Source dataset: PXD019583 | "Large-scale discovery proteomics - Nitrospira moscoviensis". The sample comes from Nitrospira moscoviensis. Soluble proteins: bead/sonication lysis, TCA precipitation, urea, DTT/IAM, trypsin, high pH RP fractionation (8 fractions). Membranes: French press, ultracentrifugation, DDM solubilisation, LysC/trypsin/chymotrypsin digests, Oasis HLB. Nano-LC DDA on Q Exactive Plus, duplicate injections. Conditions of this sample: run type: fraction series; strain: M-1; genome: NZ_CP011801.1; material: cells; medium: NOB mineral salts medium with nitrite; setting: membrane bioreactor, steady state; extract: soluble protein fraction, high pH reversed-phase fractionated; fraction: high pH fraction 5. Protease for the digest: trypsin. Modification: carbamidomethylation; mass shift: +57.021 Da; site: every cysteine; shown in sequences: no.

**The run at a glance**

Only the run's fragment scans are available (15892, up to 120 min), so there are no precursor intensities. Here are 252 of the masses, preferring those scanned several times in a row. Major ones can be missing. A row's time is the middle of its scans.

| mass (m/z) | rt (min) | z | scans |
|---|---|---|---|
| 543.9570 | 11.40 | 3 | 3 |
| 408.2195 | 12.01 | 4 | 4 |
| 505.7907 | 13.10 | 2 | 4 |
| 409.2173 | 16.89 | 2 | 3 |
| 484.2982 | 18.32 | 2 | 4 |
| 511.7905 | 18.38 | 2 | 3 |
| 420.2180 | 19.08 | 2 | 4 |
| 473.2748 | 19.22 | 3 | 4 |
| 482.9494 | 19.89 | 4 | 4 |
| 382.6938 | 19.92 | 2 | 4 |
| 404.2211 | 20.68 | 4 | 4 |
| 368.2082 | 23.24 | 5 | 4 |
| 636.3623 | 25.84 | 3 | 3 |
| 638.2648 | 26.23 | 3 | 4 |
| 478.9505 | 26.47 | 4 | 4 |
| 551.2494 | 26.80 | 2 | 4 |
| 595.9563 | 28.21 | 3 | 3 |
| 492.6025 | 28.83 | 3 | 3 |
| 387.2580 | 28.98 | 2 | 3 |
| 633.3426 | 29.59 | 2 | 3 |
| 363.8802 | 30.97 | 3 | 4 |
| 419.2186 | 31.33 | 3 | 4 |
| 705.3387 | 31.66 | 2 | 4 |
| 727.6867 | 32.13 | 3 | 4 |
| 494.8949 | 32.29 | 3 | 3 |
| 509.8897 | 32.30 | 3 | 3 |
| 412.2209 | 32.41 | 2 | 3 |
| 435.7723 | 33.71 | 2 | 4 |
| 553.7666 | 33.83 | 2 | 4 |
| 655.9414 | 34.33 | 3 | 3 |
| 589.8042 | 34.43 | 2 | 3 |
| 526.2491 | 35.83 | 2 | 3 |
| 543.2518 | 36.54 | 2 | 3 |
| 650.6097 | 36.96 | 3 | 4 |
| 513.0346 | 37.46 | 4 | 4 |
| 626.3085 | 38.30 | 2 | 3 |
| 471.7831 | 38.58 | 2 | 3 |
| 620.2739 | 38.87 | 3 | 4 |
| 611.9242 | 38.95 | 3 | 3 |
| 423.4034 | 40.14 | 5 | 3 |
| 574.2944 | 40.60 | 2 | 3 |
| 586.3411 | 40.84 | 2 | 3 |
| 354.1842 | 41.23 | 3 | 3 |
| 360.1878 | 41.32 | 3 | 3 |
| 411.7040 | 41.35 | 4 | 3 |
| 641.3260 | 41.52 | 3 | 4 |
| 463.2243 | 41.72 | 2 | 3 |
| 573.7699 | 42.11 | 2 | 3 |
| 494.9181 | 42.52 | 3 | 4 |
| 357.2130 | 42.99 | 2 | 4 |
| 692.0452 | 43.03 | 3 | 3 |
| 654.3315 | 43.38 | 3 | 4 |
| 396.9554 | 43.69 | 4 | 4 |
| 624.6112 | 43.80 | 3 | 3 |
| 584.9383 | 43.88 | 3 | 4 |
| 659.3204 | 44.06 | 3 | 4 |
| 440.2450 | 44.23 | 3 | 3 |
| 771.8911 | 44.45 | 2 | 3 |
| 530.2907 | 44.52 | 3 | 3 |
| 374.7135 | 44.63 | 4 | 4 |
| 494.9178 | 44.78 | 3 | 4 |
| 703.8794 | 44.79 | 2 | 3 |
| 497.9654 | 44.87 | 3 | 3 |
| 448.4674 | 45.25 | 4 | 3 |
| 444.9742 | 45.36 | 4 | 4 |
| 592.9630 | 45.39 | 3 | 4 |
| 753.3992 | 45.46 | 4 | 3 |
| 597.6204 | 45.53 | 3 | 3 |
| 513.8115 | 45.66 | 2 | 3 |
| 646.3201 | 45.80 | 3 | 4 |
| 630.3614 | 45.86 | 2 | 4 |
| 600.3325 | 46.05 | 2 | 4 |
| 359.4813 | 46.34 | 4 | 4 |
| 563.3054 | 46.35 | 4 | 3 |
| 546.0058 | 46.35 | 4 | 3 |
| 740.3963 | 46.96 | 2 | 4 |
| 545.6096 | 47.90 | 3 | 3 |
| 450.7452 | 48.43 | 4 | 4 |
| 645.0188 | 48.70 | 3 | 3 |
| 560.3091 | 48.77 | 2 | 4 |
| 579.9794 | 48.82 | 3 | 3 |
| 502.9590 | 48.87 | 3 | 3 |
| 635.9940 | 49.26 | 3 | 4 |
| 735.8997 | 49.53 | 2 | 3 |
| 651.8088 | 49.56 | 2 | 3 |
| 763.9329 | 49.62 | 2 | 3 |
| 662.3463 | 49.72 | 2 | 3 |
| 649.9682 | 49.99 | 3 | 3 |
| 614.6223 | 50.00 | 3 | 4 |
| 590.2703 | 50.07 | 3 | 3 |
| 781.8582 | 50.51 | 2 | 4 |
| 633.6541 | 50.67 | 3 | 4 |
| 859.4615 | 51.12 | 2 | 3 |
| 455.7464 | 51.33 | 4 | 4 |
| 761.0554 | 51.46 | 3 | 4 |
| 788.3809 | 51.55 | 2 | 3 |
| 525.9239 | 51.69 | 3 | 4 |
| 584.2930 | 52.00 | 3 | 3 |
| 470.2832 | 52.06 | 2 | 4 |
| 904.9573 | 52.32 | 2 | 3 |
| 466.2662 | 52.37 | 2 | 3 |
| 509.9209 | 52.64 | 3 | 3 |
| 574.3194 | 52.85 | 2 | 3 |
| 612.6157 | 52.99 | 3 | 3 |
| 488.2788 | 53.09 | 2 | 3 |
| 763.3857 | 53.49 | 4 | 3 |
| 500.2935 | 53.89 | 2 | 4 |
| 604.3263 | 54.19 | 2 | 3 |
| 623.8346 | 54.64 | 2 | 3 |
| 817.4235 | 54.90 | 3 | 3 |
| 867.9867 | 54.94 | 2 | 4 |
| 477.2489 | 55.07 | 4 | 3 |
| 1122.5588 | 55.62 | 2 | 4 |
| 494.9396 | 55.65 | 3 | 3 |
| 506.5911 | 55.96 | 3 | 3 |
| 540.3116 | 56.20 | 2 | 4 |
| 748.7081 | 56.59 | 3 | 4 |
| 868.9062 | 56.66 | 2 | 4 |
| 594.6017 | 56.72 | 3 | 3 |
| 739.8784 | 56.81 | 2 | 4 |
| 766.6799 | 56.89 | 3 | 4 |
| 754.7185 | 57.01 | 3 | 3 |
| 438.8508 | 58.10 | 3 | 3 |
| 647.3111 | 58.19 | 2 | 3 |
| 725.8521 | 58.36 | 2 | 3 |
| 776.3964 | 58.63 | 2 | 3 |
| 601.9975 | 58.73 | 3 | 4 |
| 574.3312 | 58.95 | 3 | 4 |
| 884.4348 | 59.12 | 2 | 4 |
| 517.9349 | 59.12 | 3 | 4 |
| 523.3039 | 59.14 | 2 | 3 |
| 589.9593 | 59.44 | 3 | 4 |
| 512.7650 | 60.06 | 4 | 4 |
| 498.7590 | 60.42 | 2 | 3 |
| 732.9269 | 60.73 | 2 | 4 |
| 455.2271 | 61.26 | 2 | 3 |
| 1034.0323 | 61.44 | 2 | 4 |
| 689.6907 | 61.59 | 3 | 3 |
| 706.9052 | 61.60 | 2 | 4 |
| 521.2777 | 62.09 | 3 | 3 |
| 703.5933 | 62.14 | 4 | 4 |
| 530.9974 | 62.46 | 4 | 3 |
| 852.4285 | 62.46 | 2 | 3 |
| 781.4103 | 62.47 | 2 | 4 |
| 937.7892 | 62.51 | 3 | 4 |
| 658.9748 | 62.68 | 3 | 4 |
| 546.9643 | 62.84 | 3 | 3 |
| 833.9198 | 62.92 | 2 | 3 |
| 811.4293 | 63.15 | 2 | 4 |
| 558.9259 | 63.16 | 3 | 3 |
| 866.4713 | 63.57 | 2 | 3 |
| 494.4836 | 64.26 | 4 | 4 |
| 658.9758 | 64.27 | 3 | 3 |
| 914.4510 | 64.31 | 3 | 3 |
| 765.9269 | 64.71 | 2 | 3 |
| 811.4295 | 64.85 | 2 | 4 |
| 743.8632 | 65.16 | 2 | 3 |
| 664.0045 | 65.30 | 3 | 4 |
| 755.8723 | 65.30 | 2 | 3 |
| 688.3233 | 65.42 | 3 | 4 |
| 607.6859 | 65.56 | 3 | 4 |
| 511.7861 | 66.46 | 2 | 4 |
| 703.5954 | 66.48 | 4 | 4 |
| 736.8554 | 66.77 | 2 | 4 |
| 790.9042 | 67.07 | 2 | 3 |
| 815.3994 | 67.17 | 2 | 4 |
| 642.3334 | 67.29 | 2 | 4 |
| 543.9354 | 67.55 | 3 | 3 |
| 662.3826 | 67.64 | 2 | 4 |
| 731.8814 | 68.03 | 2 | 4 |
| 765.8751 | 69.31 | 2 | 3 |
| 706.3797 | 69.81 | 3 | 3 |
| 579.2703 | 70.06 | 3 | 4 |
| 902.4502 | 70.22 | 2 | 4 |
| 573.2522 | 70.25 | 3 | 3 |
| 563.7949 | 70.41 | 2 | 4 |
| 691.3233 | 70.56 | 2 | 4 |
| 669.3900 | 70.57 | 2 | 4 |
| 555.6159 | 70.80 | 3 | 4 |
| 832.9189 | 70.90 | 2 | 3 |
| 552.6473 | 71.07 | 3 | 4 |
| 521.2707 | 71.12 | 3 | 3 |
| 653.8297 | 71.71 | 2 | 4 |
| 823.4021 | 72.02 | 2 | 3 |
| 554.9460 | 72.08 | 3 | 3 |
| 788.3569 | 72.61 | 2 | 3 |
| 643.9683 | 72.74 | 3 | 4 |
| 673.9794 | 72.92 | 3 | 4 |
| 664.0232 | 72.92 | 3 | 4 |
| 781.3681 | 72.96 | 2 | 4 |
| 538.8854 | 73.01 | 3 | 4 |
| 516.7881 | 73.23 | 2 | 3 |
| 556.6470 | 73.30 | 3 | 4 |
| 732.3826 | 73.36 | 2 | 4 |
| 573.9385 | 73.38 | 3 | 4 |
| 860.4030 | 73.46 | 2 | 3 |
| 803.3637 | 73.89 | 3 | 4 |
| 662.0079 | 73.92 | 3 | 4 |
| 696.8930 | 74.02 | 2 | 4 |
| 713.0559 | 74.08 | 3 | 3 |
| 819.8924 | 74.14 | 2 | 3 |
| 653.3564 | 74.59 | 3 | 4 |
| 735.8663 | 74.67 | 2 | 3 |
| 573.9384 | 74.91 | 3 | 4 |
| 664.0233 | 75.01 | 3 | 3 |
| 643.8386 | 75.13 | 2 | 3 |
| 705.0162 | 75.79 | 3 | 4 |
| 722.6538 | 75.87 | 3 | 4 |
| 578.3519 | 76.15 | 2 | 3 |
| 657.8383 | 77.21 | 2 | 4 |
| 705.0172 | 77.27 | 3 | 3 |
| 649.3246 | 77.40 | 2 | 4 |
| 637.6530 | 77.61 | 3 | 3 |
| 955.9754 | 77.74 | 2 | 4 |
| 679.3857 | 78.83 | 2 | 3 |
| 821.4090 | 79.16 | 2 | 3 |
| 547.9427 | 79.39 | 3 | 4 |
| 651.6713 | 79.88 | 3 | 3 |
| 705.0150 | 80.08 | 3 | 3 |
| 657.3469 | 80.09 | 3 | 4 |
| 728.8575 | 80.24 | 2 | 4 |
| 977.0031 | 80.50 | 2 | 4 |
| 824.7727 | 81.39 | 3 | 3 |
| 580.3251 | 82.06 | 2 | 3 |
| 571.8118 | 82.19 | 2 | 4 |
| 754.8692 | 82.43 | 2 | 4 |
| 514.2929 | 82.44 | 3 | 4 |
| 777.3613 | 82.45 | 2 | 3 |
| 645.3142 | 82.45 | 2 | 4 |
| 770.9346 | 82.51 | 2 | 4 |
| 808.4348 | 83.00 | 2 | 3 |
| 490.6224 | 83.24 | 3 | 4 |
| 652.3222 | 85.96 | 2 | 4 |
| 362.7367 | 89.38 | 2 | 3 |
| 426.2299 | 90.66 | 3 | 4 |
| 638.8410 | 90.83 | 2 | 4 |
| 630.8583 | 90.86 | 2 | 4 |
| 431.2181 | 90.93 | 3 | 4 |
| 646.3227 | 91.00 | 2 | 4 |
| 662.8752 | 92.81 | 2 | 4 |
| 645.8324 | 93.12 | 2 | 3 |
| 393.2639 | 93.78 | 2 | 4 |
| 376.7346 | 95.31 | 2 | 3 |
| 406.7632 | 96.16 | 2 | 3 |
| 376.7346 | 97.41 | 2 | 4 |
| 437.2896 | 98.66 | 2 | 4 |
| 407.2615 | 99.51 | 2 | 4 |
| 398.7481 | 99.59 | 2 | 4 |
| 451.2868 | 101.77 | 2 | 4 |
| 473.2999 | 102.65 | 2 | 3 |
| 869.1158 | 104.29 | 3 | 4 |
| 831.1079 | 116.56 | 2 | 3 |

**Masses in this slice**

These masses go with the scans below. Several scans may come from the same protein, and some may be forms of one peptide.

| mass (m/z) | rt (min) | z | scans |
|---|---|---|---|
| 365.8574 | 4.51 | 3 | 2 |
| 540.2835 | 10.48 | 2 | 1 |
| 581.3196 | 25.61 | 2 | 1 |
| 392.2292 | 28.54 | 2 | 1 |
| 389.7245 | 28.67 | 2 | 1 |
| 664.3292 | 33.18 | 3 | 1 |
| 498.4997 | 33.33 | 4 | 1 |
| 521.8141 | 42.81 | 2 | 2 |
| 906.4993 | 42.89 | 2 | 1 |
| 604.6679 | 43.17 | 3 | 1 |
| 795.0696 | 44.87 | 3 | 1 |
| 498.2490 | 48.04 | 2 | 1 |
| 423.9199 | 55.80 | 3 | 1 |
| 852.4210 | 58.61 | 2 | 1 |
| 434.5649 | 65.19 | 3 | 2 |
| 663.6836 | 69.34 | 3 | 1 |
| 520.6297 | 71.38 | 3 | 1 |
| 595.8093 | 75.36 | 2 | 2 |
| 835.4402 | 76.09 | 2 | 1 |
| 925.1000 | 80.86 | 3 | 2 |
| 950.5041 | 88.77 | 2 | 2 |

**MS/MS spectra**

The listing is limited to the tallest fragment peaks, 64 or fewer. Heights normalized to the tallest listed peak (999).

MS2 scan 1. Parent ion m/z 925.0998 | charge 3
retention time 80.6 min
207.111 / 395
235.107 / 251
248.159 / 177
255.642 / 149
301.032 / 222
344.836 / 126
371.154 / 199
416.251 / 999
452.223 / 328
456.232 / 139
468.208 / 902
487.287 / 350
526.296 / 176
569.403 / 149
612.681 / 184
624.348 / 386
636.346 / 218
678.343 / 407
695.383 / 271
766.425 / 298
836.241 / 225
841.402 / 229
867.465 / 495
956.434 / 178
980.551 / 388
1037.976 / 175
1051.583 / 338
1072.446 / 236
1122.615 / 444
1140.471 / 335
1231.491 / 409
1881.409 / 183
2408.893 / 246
Interpretation: AYPPASDPIYDDCWAALTAAHAPATK [very likely]
Peak assignments:
ion	m/z
y4	416.251
int PPASD	468.208
y9	867.465
y12	1122.615
a2	207.111
y10	980.551
y6	624.348
y5	487.287
y11	1051.583
y8	766.425
y7	695.383
b2	235.107
int PASD	371.154
y2	248.159
y11^2	526.296

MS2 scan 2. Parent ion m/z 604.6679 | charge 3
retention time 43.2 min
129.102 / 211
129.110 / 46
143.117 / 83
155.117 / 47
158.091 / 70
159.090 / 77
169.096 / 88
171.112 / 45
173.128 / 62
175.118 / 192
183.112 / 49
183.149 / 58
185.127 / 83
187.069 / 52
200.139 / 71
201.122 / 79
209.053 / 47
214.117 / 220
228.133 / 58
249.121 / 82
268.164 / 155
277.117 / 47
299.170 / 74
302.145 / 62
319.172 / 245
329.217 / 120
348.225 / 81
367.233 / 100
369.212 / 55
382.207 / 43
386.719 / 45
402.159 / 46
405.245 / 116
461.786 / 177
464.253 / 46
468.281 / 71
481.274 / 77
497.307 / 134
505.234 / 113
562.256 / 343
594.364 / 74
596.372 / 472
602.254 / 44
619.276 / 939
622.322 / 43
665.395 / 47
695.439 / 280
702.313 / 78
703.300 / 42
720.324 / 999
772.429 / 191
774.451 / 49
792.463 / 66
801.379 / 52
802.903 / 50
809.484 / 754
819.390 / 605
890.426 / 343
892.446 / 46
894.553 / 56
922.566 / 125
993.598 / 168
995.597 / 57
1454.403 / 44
Interpretation: KVTPAVVNIAVTGGGEGSR [near certain]
Peak assignments:
ion	m/z
y8	720.324
y7	619.276
b8	809.484
y9	819.390
b6	596.372
y6	562.256
y10	890.426
b7	695.439
y3	319.172
int VN	214.117
y1	175.118
b9^2	461.786
b10	993.598
int PAV	268.164
b5	497.307
b9	922.566
b3	329.217
b8^2	405.245
y5	505.234
int PAVV	367.233
int PA	169.096
int AV-28	143.117
int IA	185.127
b7^2	348.225
int VT	201.122
y8-18	702.313
int PAVVN	481.274
int NIA	299.170
int NI-28	200.139
y1-17	158.091
b8-17	792.463
int VT-28	173.128
y3-17	302.145
int NI	228.133
int VTPA	369.212
int GE	187.069
y9-18	801.379
int VT-18	183.112
int AV	171.112
y7-17	602.254
y8-17	703.300

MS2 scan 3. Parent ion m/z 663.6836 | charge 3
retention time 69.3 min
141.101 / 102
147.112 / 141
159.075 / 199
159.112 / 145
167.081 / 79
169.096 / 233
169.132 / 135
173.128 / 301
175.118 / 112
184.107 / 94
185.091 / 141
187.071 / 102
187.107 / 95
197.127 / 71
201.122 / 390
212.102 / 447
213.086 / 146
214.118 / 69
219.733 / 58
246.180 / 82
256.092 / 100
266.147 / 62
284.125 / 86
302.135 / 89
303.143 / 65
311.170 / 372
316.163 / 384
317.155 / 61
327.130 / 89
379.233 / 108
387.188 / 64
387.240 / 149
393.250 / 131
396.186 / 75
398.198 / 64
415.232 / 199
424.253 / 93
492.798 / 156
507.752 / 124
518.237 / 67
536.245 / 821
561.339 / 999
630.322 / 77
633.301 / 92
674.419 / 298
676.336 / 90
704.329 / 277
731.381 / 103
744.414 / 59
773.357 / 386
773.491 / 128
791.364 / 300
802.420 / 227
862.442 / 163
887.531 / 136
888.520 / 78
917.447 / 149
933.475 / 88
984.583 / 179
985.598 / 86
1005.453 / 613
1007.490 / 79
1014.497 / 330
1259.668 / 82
Interpretation: YRTDPASVDPNVIPAFVK [near certain]
Peak assignments:
ion	m/z
y5	561.339
b4	536.245
b9	1005.453
int PN	212.102
b7-18	773.357
int PAF	316.163
int PNV	311.170
b7	791.364
y6	674.419
b6	704.329
int PA	169.096
int PAFV	415.232
int AS	159.075
y9	984.583
y9^2	492.798
int DP	213.086
int SV-28	159.112
y1	147.112
int DP-28	185.091
y8	887.531
y3	393.250
y7	773.491
int PA-28	141.101
int SV	187.107
int PN-28	184.107
int PNVI	424.253
b5	633.301
a6	676.336
int DPN	327.130
int SVD	302.135
int DPA	284.125
y2	246.180
b7^2	396.186
y3^2	197.127
int NV	214.118
b4-18	518.237
b2-17	303.143
b7-18^2	387.188
b5^2	317.155
Further peaks fit a co-eluting peptide: TVLPDAGIEAWR, 2+, precursor 664.35. Ions: y1 175.118, b2 201.122, y6 731.381, y7 802.420, y8 917.447, y9 1014.497

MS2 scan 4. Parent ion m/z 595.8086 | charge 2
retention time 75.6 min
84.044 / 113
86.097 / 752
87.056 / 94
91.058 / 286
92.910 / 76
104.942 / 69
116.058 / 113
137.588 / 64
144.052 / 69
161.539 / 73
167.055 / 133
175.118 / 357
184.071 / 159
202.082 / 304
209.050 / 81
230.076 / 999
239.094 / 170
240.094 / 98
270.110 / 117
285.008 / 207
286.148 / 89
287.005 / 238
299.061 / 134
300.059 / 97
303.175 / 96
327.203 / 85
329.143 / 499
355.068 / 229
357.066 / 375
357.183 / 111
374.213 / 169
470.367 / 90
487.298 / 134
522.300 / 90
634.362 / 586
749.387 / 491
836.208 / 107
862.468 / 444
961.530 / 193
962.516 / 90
Interpretation: NDVLDFIAQR [near certain]
Peak assignments:
ion	m/z
b2	230.076
L/I immonium	86.097
y5	634.362
b3	329.143
y6	749.387
y7	862.468
y1	175.118
a2	202.082
y8	961.530
y3	374.213
y4	487.298
Q-17 immonium	84.044
y3-17	357.183
y2	303.175
a1	87.056
y2-17	286.148

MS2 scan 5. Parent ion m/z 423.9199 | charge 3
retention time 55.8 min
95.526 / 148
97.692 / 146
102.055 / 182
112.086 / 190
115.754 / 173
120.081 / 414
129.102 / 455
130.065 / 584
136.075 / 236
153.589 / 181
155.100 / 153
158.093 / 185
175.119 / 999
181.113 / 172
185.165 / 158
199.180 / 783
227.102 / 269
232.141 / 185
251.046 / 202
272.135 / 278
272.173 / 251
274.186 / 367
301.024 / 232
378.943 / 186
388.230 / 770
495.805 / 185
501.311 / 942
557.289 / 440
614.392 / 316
Interpretation: KDELAVLLVNR [near certain]
Peak assignments:
ion	m/z
y1	175.119
y4	501.311
y3	388.230
b5	557.289
y5	614.392
y2-17	272.135
b2-17	227.102
R-17 immonium	112.086
y1-17	158.093
E immonium	102.055

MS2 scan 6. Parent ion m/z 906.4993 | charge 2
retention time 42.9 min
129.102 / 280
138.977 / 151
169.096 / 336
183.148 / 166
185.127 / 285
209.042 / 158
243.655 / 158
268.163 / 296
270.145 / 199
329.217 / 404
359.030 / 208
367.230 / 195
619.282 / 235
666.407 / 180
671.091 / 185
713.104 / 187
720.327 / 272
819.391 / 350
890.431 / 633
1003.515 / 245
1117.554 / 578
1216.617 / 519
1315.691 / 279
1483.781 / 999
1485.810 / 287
The same neutral mass as scan 2, in a different charge state and at about the same time. Recurring here: scan 2's b3, y7, y8, y9 and y10.
Interpretation: KVTPAVVNIAVTGGGEGSR [near certain]
Peak assignments:
ion	m/z
y16	1483.781
y10	890.431
y12	1117.554
y13	1216.617
b3	329.217
y9	819.391
int PA	169.096
int PAV	268.163
int IA	185.127
y14	1315.691
y8	720.327
y11	1003.515
y7	619.282
int TPA	270.145
int PAVV	367.230

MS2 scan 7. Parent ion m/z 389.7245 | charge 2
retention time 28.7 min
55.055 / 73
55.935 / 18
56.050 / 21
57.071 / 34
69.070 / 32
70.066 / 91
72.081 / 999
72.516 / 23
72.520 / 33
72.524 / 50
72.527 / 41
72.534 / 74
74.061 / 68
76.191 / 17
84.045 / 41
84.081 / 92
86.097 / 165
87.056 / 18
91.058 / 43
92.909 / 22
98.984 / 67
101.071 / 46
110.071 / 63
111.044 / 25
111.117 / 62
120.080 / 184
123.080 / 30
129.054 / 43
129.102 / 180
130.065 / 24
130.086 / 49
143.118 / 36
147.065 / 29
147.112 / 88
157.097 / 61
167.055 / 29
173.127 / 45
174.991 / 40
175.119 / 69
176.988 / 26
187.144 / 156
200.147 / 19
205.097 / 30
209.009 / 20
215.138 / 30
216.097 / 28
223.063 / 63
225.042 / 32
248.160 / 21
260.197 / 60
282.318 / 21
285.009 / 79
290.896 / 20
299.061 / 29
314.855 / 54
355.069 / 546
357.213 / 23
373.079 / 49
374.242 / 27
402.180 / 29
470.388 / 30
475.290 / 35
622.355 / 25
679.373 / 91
Interpretation: VGFTNLK [near certain]
Peak assignments:
ion	m/z
V immonium	72.081
F immonium	120.080
a2	129.102
L/I immonium	86.097
K-17 immonium	84.081
y6	679.373
y1	147.112
T immonium	74.061
b2	157.097
y2	260.197
y1-17	130.086
y4	475.290
int GF	205.097
int TN	216.097
y3	374.242
y5	622.355
y3-17	357.213
N immonium	87.056

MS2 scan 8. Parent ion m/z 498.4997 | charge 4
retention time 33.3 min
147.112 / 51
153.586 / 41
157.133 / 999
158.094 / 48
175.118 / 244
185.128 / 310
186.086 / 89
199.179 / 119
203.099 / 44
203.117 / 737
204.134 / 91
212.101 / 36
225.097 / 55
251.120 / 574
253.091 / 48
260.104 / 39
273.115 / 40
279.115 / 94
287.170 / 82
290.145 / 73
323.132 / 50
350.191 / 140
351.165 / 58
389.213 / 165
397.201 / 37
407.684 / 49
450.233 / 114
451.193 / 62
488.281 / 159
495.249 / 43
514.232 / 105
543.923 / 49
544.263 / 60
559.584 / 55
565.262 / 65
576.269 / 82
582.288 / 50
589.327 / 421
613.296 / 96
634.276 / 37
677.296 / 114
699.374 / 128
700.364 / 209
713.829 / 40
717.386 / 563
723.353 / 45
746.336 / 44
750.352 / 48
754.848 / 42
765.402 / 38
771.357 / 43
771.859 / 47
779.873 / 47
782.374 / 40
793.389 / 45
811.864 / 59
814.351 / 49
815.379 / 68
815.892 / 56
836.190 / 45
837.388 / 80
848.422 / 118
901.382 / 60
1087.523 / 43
Interpretation: ALLANNKDHLSHYYM(+15.99)GK [near certain]
Peak assignments:
ion	m/z
a2	157.133
b11^2	589.327
b2	185.128
y5	677.296
y4-64	450.233
y4	514.232
y5-64	613.296
y2	204.134
y9^2	576.269
y3-64	287.170
y7-64	837.388
y14^3	565.262
y7^2	451.193
y7	901.382
y9-64^2	544.263
y13^2	811.864
y3	351.165
y1	147.112
y6	814.351
y6^2	407.684
y6-64	750.352
y13-64^2	779.873
y12-17^2	746.336
y9-64	1087.523
y12^2	754.848

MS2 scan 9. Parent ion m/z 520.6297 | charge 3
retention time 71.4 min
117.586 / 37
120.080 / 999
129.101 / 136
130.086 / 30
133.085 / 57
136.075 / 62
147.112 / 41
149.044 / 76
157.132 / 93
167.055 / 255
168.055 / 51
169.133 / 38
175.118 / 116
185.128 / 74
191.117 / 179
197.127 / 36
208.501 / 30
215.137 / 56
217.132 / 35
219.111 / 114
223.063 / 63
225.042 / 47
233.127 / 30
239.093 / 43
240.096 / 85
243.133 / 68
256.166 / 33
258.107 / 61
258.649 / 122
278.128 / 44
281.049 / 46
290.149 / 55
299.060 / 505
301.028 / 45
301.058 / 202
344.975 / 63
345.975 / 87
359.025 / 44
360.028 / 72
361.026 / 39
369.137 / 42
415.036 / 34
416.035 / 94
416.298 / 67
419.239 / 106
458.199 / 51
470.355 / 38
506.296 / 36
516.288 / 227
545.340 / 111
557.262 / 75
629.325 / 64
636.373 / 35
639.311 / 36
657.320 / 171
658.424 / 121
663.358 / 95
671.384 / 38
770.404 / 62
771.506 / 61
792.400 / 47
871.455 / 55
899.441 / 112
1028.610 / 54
Interpretation: FAALEQELIELRK [near certain]
Peak assignments:
ion	m/z
F immonium	120.080
a2	191.117
y1-18	129.101
y5	658.424
b2	219.111
y4	545.340
y3	416.298
y6	771.506
b3	290.149
y8	1028.610
y1	147.112
y11^2	671.384
y8-17^2	506.296
int AAL	256.166
y1-17	130.086
Further peaks fit a co-eluting peptide: ERLEEIEFPPFR, 3+, precursor 521.27. Ions: y1 175.118, y3 419.239, y4 516.288, b5 657.320, y5 663.358, b6 770.404, y6 792.400, b7 899.441

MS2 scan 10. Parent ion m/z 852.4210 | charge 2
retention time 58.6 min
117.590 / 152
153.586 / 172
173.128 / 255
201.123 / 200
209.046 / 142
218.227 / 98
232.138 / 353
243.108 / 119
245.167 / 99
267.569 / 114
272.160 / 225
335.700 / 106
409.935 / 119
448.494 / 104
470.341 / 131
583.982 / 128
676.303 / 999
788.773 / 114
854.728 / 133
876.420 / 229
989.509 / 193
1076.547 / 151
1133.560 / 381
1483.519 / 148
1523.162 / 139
Interpretation: SLAGNQGSLSIPMTN(+0.98)GR [near certain]
Peak assignments:
ion	m/z
y6	676.303
y11	1133.560
y2	232.138
a2	173.128
y8	876.420
b3	272.160
b2	201.123
y9	989.509
y10	1076.547
int NQ	243.108

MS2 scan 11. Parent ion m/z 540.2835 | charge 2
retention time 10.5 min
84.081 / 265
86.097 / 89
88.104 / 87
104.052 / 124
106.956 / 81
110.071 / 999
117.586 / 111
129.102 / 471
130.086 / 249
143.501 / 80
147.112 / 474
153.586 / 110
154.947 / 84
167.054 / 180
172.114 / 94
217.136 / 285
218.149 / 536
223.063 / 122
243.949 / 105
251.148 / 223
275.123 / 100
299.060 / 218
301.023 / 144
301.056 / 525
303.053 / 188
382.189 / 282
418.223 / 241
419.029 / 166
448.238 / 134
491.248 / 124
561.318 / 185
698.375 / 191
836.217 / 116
Interpretation: MLHHLTEAK [near certain]
Peak assignments:
ion	m/z
H immonium	110.071
y2	218.149
y1	147.112
y1-18	129.102
a2	217.136
b3	382.189
K-17 immonium	84.081
y1-17	130.086
y7^2	418.223
int LH	251.148
y6	698.375
y5	561.318
y4	448.238
M immonium	104.052
int HH	275.123
L/I immonium	86.097

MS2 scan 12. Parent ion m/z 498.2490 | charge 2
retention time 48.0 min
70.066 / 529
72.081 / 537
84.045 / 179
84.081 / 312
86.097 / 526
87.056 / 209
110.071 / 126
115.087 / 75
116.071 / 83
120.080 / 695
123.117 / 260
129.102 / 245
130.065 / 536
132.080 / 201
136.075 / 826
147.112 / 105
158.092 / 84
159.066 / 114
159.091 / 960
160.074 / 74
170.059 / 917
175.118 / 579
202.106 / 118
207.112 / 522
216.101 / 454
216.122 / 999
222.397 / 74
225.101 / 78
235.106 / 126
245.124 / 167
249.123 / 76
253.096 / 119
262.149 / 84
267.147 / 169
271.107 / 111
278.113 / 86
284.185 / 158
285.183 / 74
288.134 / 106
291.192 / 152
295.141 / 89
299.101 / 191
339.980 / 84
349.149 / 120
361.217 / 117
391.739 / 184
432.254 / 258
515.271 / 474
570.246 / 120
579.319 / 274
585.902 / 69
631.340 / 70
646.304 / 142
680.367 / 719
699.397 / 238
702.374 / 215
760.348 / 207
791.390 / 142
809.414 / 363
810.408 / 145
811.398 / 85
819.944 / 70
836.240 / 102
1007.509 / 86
Interpretation: WETFAVSR [near certain]
Peak assignments:
ion	m/z
W immonium	159.091
y6	680.367
F immonium	120.080
y1	175.118
V immonium	72.081
y7	809.414
y5	579.319
y4	432.254
E-18 immonium	84.045
y2-17	245.124
y7-18	791.390
y3	361.217
a2	288.134
y2	262.149
y1-17	158.092
Further peaks fit a co-eluting peptide: AYNMPGWR, 2+, precursor 497.73. Ions: b2 235.106, b3 349.149, y4 515.271, y5 646.304, y6 760.348

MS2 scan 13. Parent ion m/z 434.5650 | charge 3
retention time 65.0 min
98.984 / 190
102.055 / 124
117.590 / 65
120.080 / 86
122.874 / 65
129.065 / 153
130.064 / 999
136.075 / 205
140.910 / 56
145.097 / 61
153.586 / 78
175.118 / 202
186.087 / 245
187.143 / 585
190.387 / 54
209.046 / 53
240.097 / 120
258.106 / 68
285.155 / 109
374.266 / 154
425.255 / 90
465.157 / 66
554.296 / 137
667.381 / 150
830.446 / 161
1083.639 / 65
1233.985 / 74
Interpretation: TLEQYLEHLR [near certain]
Peak assignments:
ion	m/z
a2	187.143
Y immonium	136.075
y1	175.118
y6	830.446
y5	667.381
y4	554.296
E immonium	102.055
y3	425.255

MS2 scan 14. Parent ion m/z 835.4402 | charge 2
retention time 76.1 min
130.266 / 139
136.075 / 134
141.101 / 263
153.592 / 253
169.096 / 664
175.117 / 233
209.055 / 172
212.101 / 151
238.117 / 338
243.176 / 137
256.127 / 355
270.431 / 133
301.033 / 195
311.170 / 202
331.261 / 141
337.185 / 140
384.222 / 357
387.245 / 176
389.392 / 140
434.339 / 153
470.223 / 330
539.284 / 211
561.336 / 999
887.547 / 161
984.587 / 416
Against scan 3, this peptide measures about 319.16 Da lighter. Recurring here: scan 3's y5, y8 and y9.
Interpretation: TDPASVDPNVIPAFVK [toss-up]
Peak assignments:
ion	m/z
y5	561.336
y9	984.587
int PAS	256.127
int PAS-18	238.117
int PASVD	470.223
int PNV	311.170
y8	887.547

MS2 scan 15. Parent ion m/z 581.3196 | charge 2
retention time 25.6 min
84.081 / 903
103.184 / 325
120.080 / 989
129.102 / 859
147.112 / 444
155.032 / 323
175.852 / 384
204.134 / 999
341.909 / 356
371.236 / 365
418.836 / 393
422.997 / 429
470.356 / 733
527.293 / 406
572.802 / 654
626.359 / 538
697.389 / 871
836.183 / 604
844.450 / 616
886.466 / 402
Interpretation: RGDVVVAFNGK [near certain]
Peak assignments:
ion	m/z
y2	204.134
F immonium	120.080
K-17 immonium	84.081
b7	697.389
y1-18	129.102
parent-17^2	572.802
b6	626.359
y1	147.112
b5	527.293

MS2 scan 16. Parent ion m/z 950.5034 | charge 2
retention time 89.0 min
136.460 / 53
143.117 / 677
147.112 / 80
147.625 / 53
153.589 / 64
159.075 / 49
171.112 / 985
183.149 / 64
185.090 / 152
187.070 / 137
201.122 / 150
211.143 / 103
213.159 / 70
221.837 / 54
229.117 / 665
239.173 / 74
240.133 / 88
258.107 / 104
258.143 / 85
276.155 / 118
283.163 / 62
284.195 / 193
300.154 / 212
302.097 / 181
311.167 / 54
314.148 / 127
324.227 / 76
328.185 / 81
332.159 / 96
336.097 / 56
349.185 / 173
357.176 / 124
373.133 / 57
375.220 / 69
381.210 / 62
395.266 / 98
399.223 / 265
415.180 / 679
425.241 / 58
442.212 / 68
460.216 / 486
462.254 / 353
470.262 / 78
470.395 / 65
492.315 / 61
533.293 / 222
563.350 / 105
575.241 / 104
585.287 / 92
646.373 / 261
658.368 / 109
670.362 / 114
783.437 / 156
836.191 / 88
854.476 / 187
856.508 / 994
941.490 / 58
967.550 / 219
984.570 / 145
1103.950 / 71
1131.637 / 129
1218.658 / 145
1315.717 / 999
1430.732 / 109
Interpretation: AVLDADPSFQPILASVEK [near certain]
Peak assignments:
ion	m/z
y12	1315.717
y8	856.508
b2	171.112
int LDAD	415.180
a2	143.117
int LD	229.117
int PSFQ	460.216
y4	462.254
b4	399.223
y6	646.373
y5	533.293
y9-17	967.550
int LDA	300.154
b3	284.195
int DAD	302.097
int PS	185.090
int LD-28	201.122
y9	984.570
y11	1218.658
int DA	187.070
y10	1131.637
int PSF-18	314.148
y2	276.155
y12^2	658.368
y13	1430.732
int PI	211.143
int PILA	395.266
int PSF	332.159
b6	585.287
y2-18	258.143
int VLD	328.185
y1	147.112
b5	470.262
int PIL	324.227
int VL	213.159
y3	375.220
int PI-28	183.149
b4-18	381.210
parent-18^2	941.490
int AS	159.075

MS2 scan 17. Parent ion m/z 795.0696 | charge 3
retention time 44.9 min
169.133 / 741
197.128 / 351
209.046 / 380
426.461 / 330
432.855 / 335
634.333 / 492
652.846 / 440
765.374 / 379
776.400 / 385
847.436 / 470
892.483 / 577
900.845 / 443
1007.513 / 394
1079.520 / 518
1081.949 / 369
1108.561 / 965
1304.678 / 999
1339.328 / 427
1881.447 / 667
Interpretation: MTPLHTGQAAAPVTDTYDRPLK [toss-up]
Peak assignments:
ion	m/z
y11	1304.678
y9	1108.561
int PV-28	169.133
y7	892.483
b11	1079.520
int PLHTGQ	634.333
y11^2	652.846
y8	1007.513
int PV	197.128

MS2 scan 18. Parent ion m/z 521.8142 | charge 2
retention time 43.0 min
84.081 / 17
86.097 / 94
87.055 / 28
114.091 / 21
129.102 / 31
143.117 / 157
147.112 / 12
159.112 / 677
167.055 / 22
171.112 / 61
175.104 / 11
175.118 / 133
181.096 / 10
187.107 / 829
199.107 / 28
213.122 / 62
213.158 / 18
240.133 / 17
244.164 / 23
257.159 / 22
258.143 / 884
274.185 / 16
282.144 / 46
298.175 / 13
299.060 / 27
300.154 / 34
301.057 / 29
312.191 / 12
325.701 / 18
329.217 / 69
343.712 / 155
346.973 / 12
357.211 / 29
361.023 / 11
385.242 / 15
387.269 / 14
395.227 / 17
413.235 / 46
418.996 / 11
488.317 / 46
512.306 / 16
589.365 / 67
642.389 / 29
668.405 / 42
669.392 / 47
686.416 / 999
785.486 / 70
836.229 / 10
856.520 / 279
Interpretation: SVAVPTTLVR [near certain]
Peak assignments:
ion	m/z
y6	686.416
b3	258.143
b2	187.107
a2	159.112
y8	856.520
int VA-28	143.117
y6^2	343.712
y1	175.118
L/I immonium	86.097
y7	785.486
a4	329.217
y5	589.365
int VA	171.112
y6-17	669.392
y4	488.317
int PTTL	413.235
int PTT-18	282.144
y6-18	668.405
int PTT	300.154
b4	357.211
int PT	199.107
y2-17	257.159
int LV	213.158
b3-18	240.133
int PTTLV	512.306
y2	274.185
y3	387.269
int VPT	298.175
int PT-18	181.096

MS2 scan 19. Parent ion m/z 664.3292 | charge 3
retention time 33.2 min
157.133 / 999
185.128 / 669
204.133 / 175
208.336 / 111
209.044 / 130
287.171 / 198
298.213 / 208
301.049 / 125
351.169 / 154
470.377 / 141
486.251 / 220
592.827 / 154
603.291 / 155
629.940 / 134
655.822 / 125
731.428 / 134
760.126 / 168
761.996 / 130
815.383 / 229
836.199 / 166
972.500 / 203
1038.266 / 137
Same neutral mass as scan 8, in a different charge state and at about the same time. Recurring here: scan 8's b2, y2 and y3.
Interpretation: ALLANNKDHLSHYYM(+15.99)GK [very likely]
Peak assignments:
ion	m/z
a2	157.133
b2	185.128
b3	298.213
y3-64	287.171
y2	204.133
y3	351.169

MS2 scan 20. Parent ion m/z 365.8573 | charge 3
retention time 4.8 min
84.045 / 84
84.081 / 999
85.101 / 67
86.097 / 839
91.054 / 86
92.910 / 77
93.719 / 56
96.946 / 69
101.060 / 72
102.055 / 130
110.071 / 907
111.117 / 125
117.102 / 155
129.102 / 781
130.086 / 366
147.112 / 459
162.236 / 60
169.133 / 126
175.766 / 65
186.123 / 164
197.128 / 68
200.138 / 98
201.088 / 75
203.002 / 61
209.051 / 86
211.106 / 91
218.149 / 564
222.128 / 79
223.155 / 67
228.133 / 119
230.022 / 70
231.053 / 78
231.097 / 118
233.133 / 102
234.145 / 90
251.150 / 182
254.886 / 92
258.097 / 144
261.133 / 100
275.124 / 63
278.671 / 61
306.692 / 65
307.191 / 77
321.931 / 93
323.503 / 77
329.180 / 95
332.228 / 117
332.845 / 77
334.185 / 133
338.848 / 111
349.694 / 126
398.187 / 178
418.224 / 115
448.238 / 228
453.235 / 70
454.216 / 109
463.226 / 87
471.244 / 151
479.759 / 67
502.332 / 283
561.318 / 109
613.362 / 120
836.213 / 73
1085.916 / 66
Relative to scan 11, the neutral mass is about 16.00 Da heavier. Shared peaks include that scan's y1, y2, y4, y5 and y7^2. Moved by the same mass: that scan's b3 to 398.187.
Interpretation: M(+15.99)LHHLTEAK [near certain]
Peak assignments:
ion	m/z
K-17 immonium	84.081
H immonium	110.071
L/I immonium	86.097
y1-18	129.102
y2	218.149
y1	147.112
y1-17	130.086
y4	448.238
b3	398.187
b4-64	471.244
b3-64	334.185
E immonium	102.055
y6^2	349.694
y7^2	418.224
y5	561.318
a2	233.133
y2-18	200.138
y3-18	329.180
E-18 immonium	84.045
b2-64	197.128

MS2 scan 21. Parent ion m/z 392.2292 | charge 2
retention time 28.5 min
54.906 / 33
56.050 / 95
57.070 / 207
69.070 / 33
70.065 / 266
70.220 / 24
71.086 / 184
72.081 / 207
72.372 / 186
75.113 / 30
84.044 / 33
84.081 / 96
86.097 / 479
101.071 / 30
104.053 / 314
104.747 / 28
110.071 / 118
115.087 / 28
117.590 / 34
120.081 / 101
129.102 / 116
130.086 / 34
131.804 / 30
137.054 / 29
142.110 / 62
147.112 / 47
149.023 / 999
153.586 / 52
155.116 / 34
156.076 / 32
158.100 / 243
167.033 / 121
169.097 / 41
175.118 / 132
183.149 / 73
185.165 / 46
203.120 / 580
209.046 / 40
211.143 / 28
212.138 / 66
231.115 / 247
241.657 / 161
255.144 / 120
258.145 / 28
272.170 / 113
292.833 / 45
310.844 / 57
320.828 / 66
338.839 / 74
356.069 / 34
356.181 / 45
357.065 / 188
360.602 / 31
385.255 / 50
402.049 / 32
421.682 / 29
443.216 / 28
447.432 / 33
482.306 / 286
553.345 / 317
Interpretation: MVAPLPR [near certain]
Peak assignments:
ion	m/z
a2	203.120
L/I immonium	86.097
y5	553.345
M immonium	104.053
y4	482.306
P immonium	70.065
b2	231.115
V immonium	72.081
y4^2	241.657
y1	175.118
y2-17	255.144
y2	272.170
int PL-28	183.149
y3	385.255
int AP	169.097
int PL	211.143

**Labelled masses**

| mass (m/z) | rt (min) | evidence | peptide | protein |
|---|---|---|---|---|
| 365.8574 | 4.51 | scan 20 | M(+15.99)LHHLTEAK | Uncharacterized protein (A0A0K2GJ39) |
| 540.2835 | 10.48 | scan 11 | MLHHLTEAK | Uncharacterized protein (A0A0K2GJ39) |
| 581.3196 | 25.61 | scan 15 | RGDVVVAFNGK | htrA |
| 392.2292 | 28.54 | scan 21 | MVAPLPR | Uncharacterized protein (A0A0K2G9D2) |
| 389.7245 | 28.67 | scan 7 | VGFTNLK | moaA |
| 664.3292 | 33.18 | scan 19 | ALLANNKDHLSHYYM(+15.99)GK | Peptidase M48 domain-containing protein (A0A0K2G986) |
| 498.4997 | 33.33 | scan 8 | ALLANNKDHLSHYYM(+15.99)GK | Peptidase M48 domain-containing protein (A0A0K2G986) |
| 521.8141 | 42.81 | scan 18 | SVAVPTTLVR | Uncharacterized protein (A0A0K2GJ39) |
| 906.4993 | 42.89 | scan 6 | KVTPAVVNIAVTGGGEGSR | htrA |
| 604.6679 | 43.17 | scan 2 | KVTPAVVNIAVTGGGEGSR | htrA |
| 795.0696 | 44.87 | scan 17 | MTPLHTGQAAAPVTDTYDRPLK (uncertain) | moaA, if the peptide is right |
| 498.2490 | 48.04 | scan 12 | WETFAVSR | Aminopeptidase (A0A0K2G701) |
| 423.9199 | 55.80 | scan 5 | KDELAVLLVNR | htrA |
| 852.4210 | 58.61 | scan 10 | SLAGNQGSLSIPMTN(+0.98)GR | Molybdopterin synthase catalytic subunit (A0A0K2GA93) |
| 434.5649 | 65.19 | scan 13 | TLEQYLEHLR | Aminopeptidase (A0A0K2G701) |
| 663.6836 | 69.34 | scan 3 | YRTDPASVDPNVIPAFVK | Aminopeptidase (A0A0K2G701) |
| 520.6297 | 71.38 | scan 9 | FAALEQELIELRK | cysE |
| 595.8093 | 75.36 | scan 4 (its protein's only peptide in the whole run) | NDVLDFIAQR | Dihydrolipoamide acetyltransferase component of pyruvate dehydrogenase complex (A0A0K2G6E4) (rests on one peptide) |
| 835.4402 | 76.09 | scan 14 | TDPASVDPNVIPAFVK (uncertain) | Aminopeptidase (A0A0K2G701), if the peptide is right |
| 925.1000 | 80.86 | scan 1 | AYPPASDPIYDDCWAALTAAHAPATK | Uncharacterized protein (A0A0K2GJ39) |
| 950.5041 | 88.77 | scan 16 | AVLDADPSFQPILASVEK | Uncharacterized protein (A0A0K2GJ39) |

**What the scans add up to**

- Scans 1, 11, 16, 18 and 20: 4 peptides of Uncharacterized protein (NITMOv2_4591, A0A0K2GJ39). These scans cover residues 85-110, 178-187, 514-522 and 547-564 of its 566 residues.
- Scans 2, 5, 6 and 15: 3 peptides of Putative periplasmic serine endoprotease DegP-like (htrA, A0A0K2GGK4). These scans cover residues 51-69, 333-343 and 482-492 of its 504 residues.
- Scans 3, 12 and 13: 3 peptides of Aminopeptidase (NITMOv2_0271, A0A0K2G701). These scans cover residues 397-404, 725-742 and 873-882 of its 901 residues. Scan 14 may belong here too.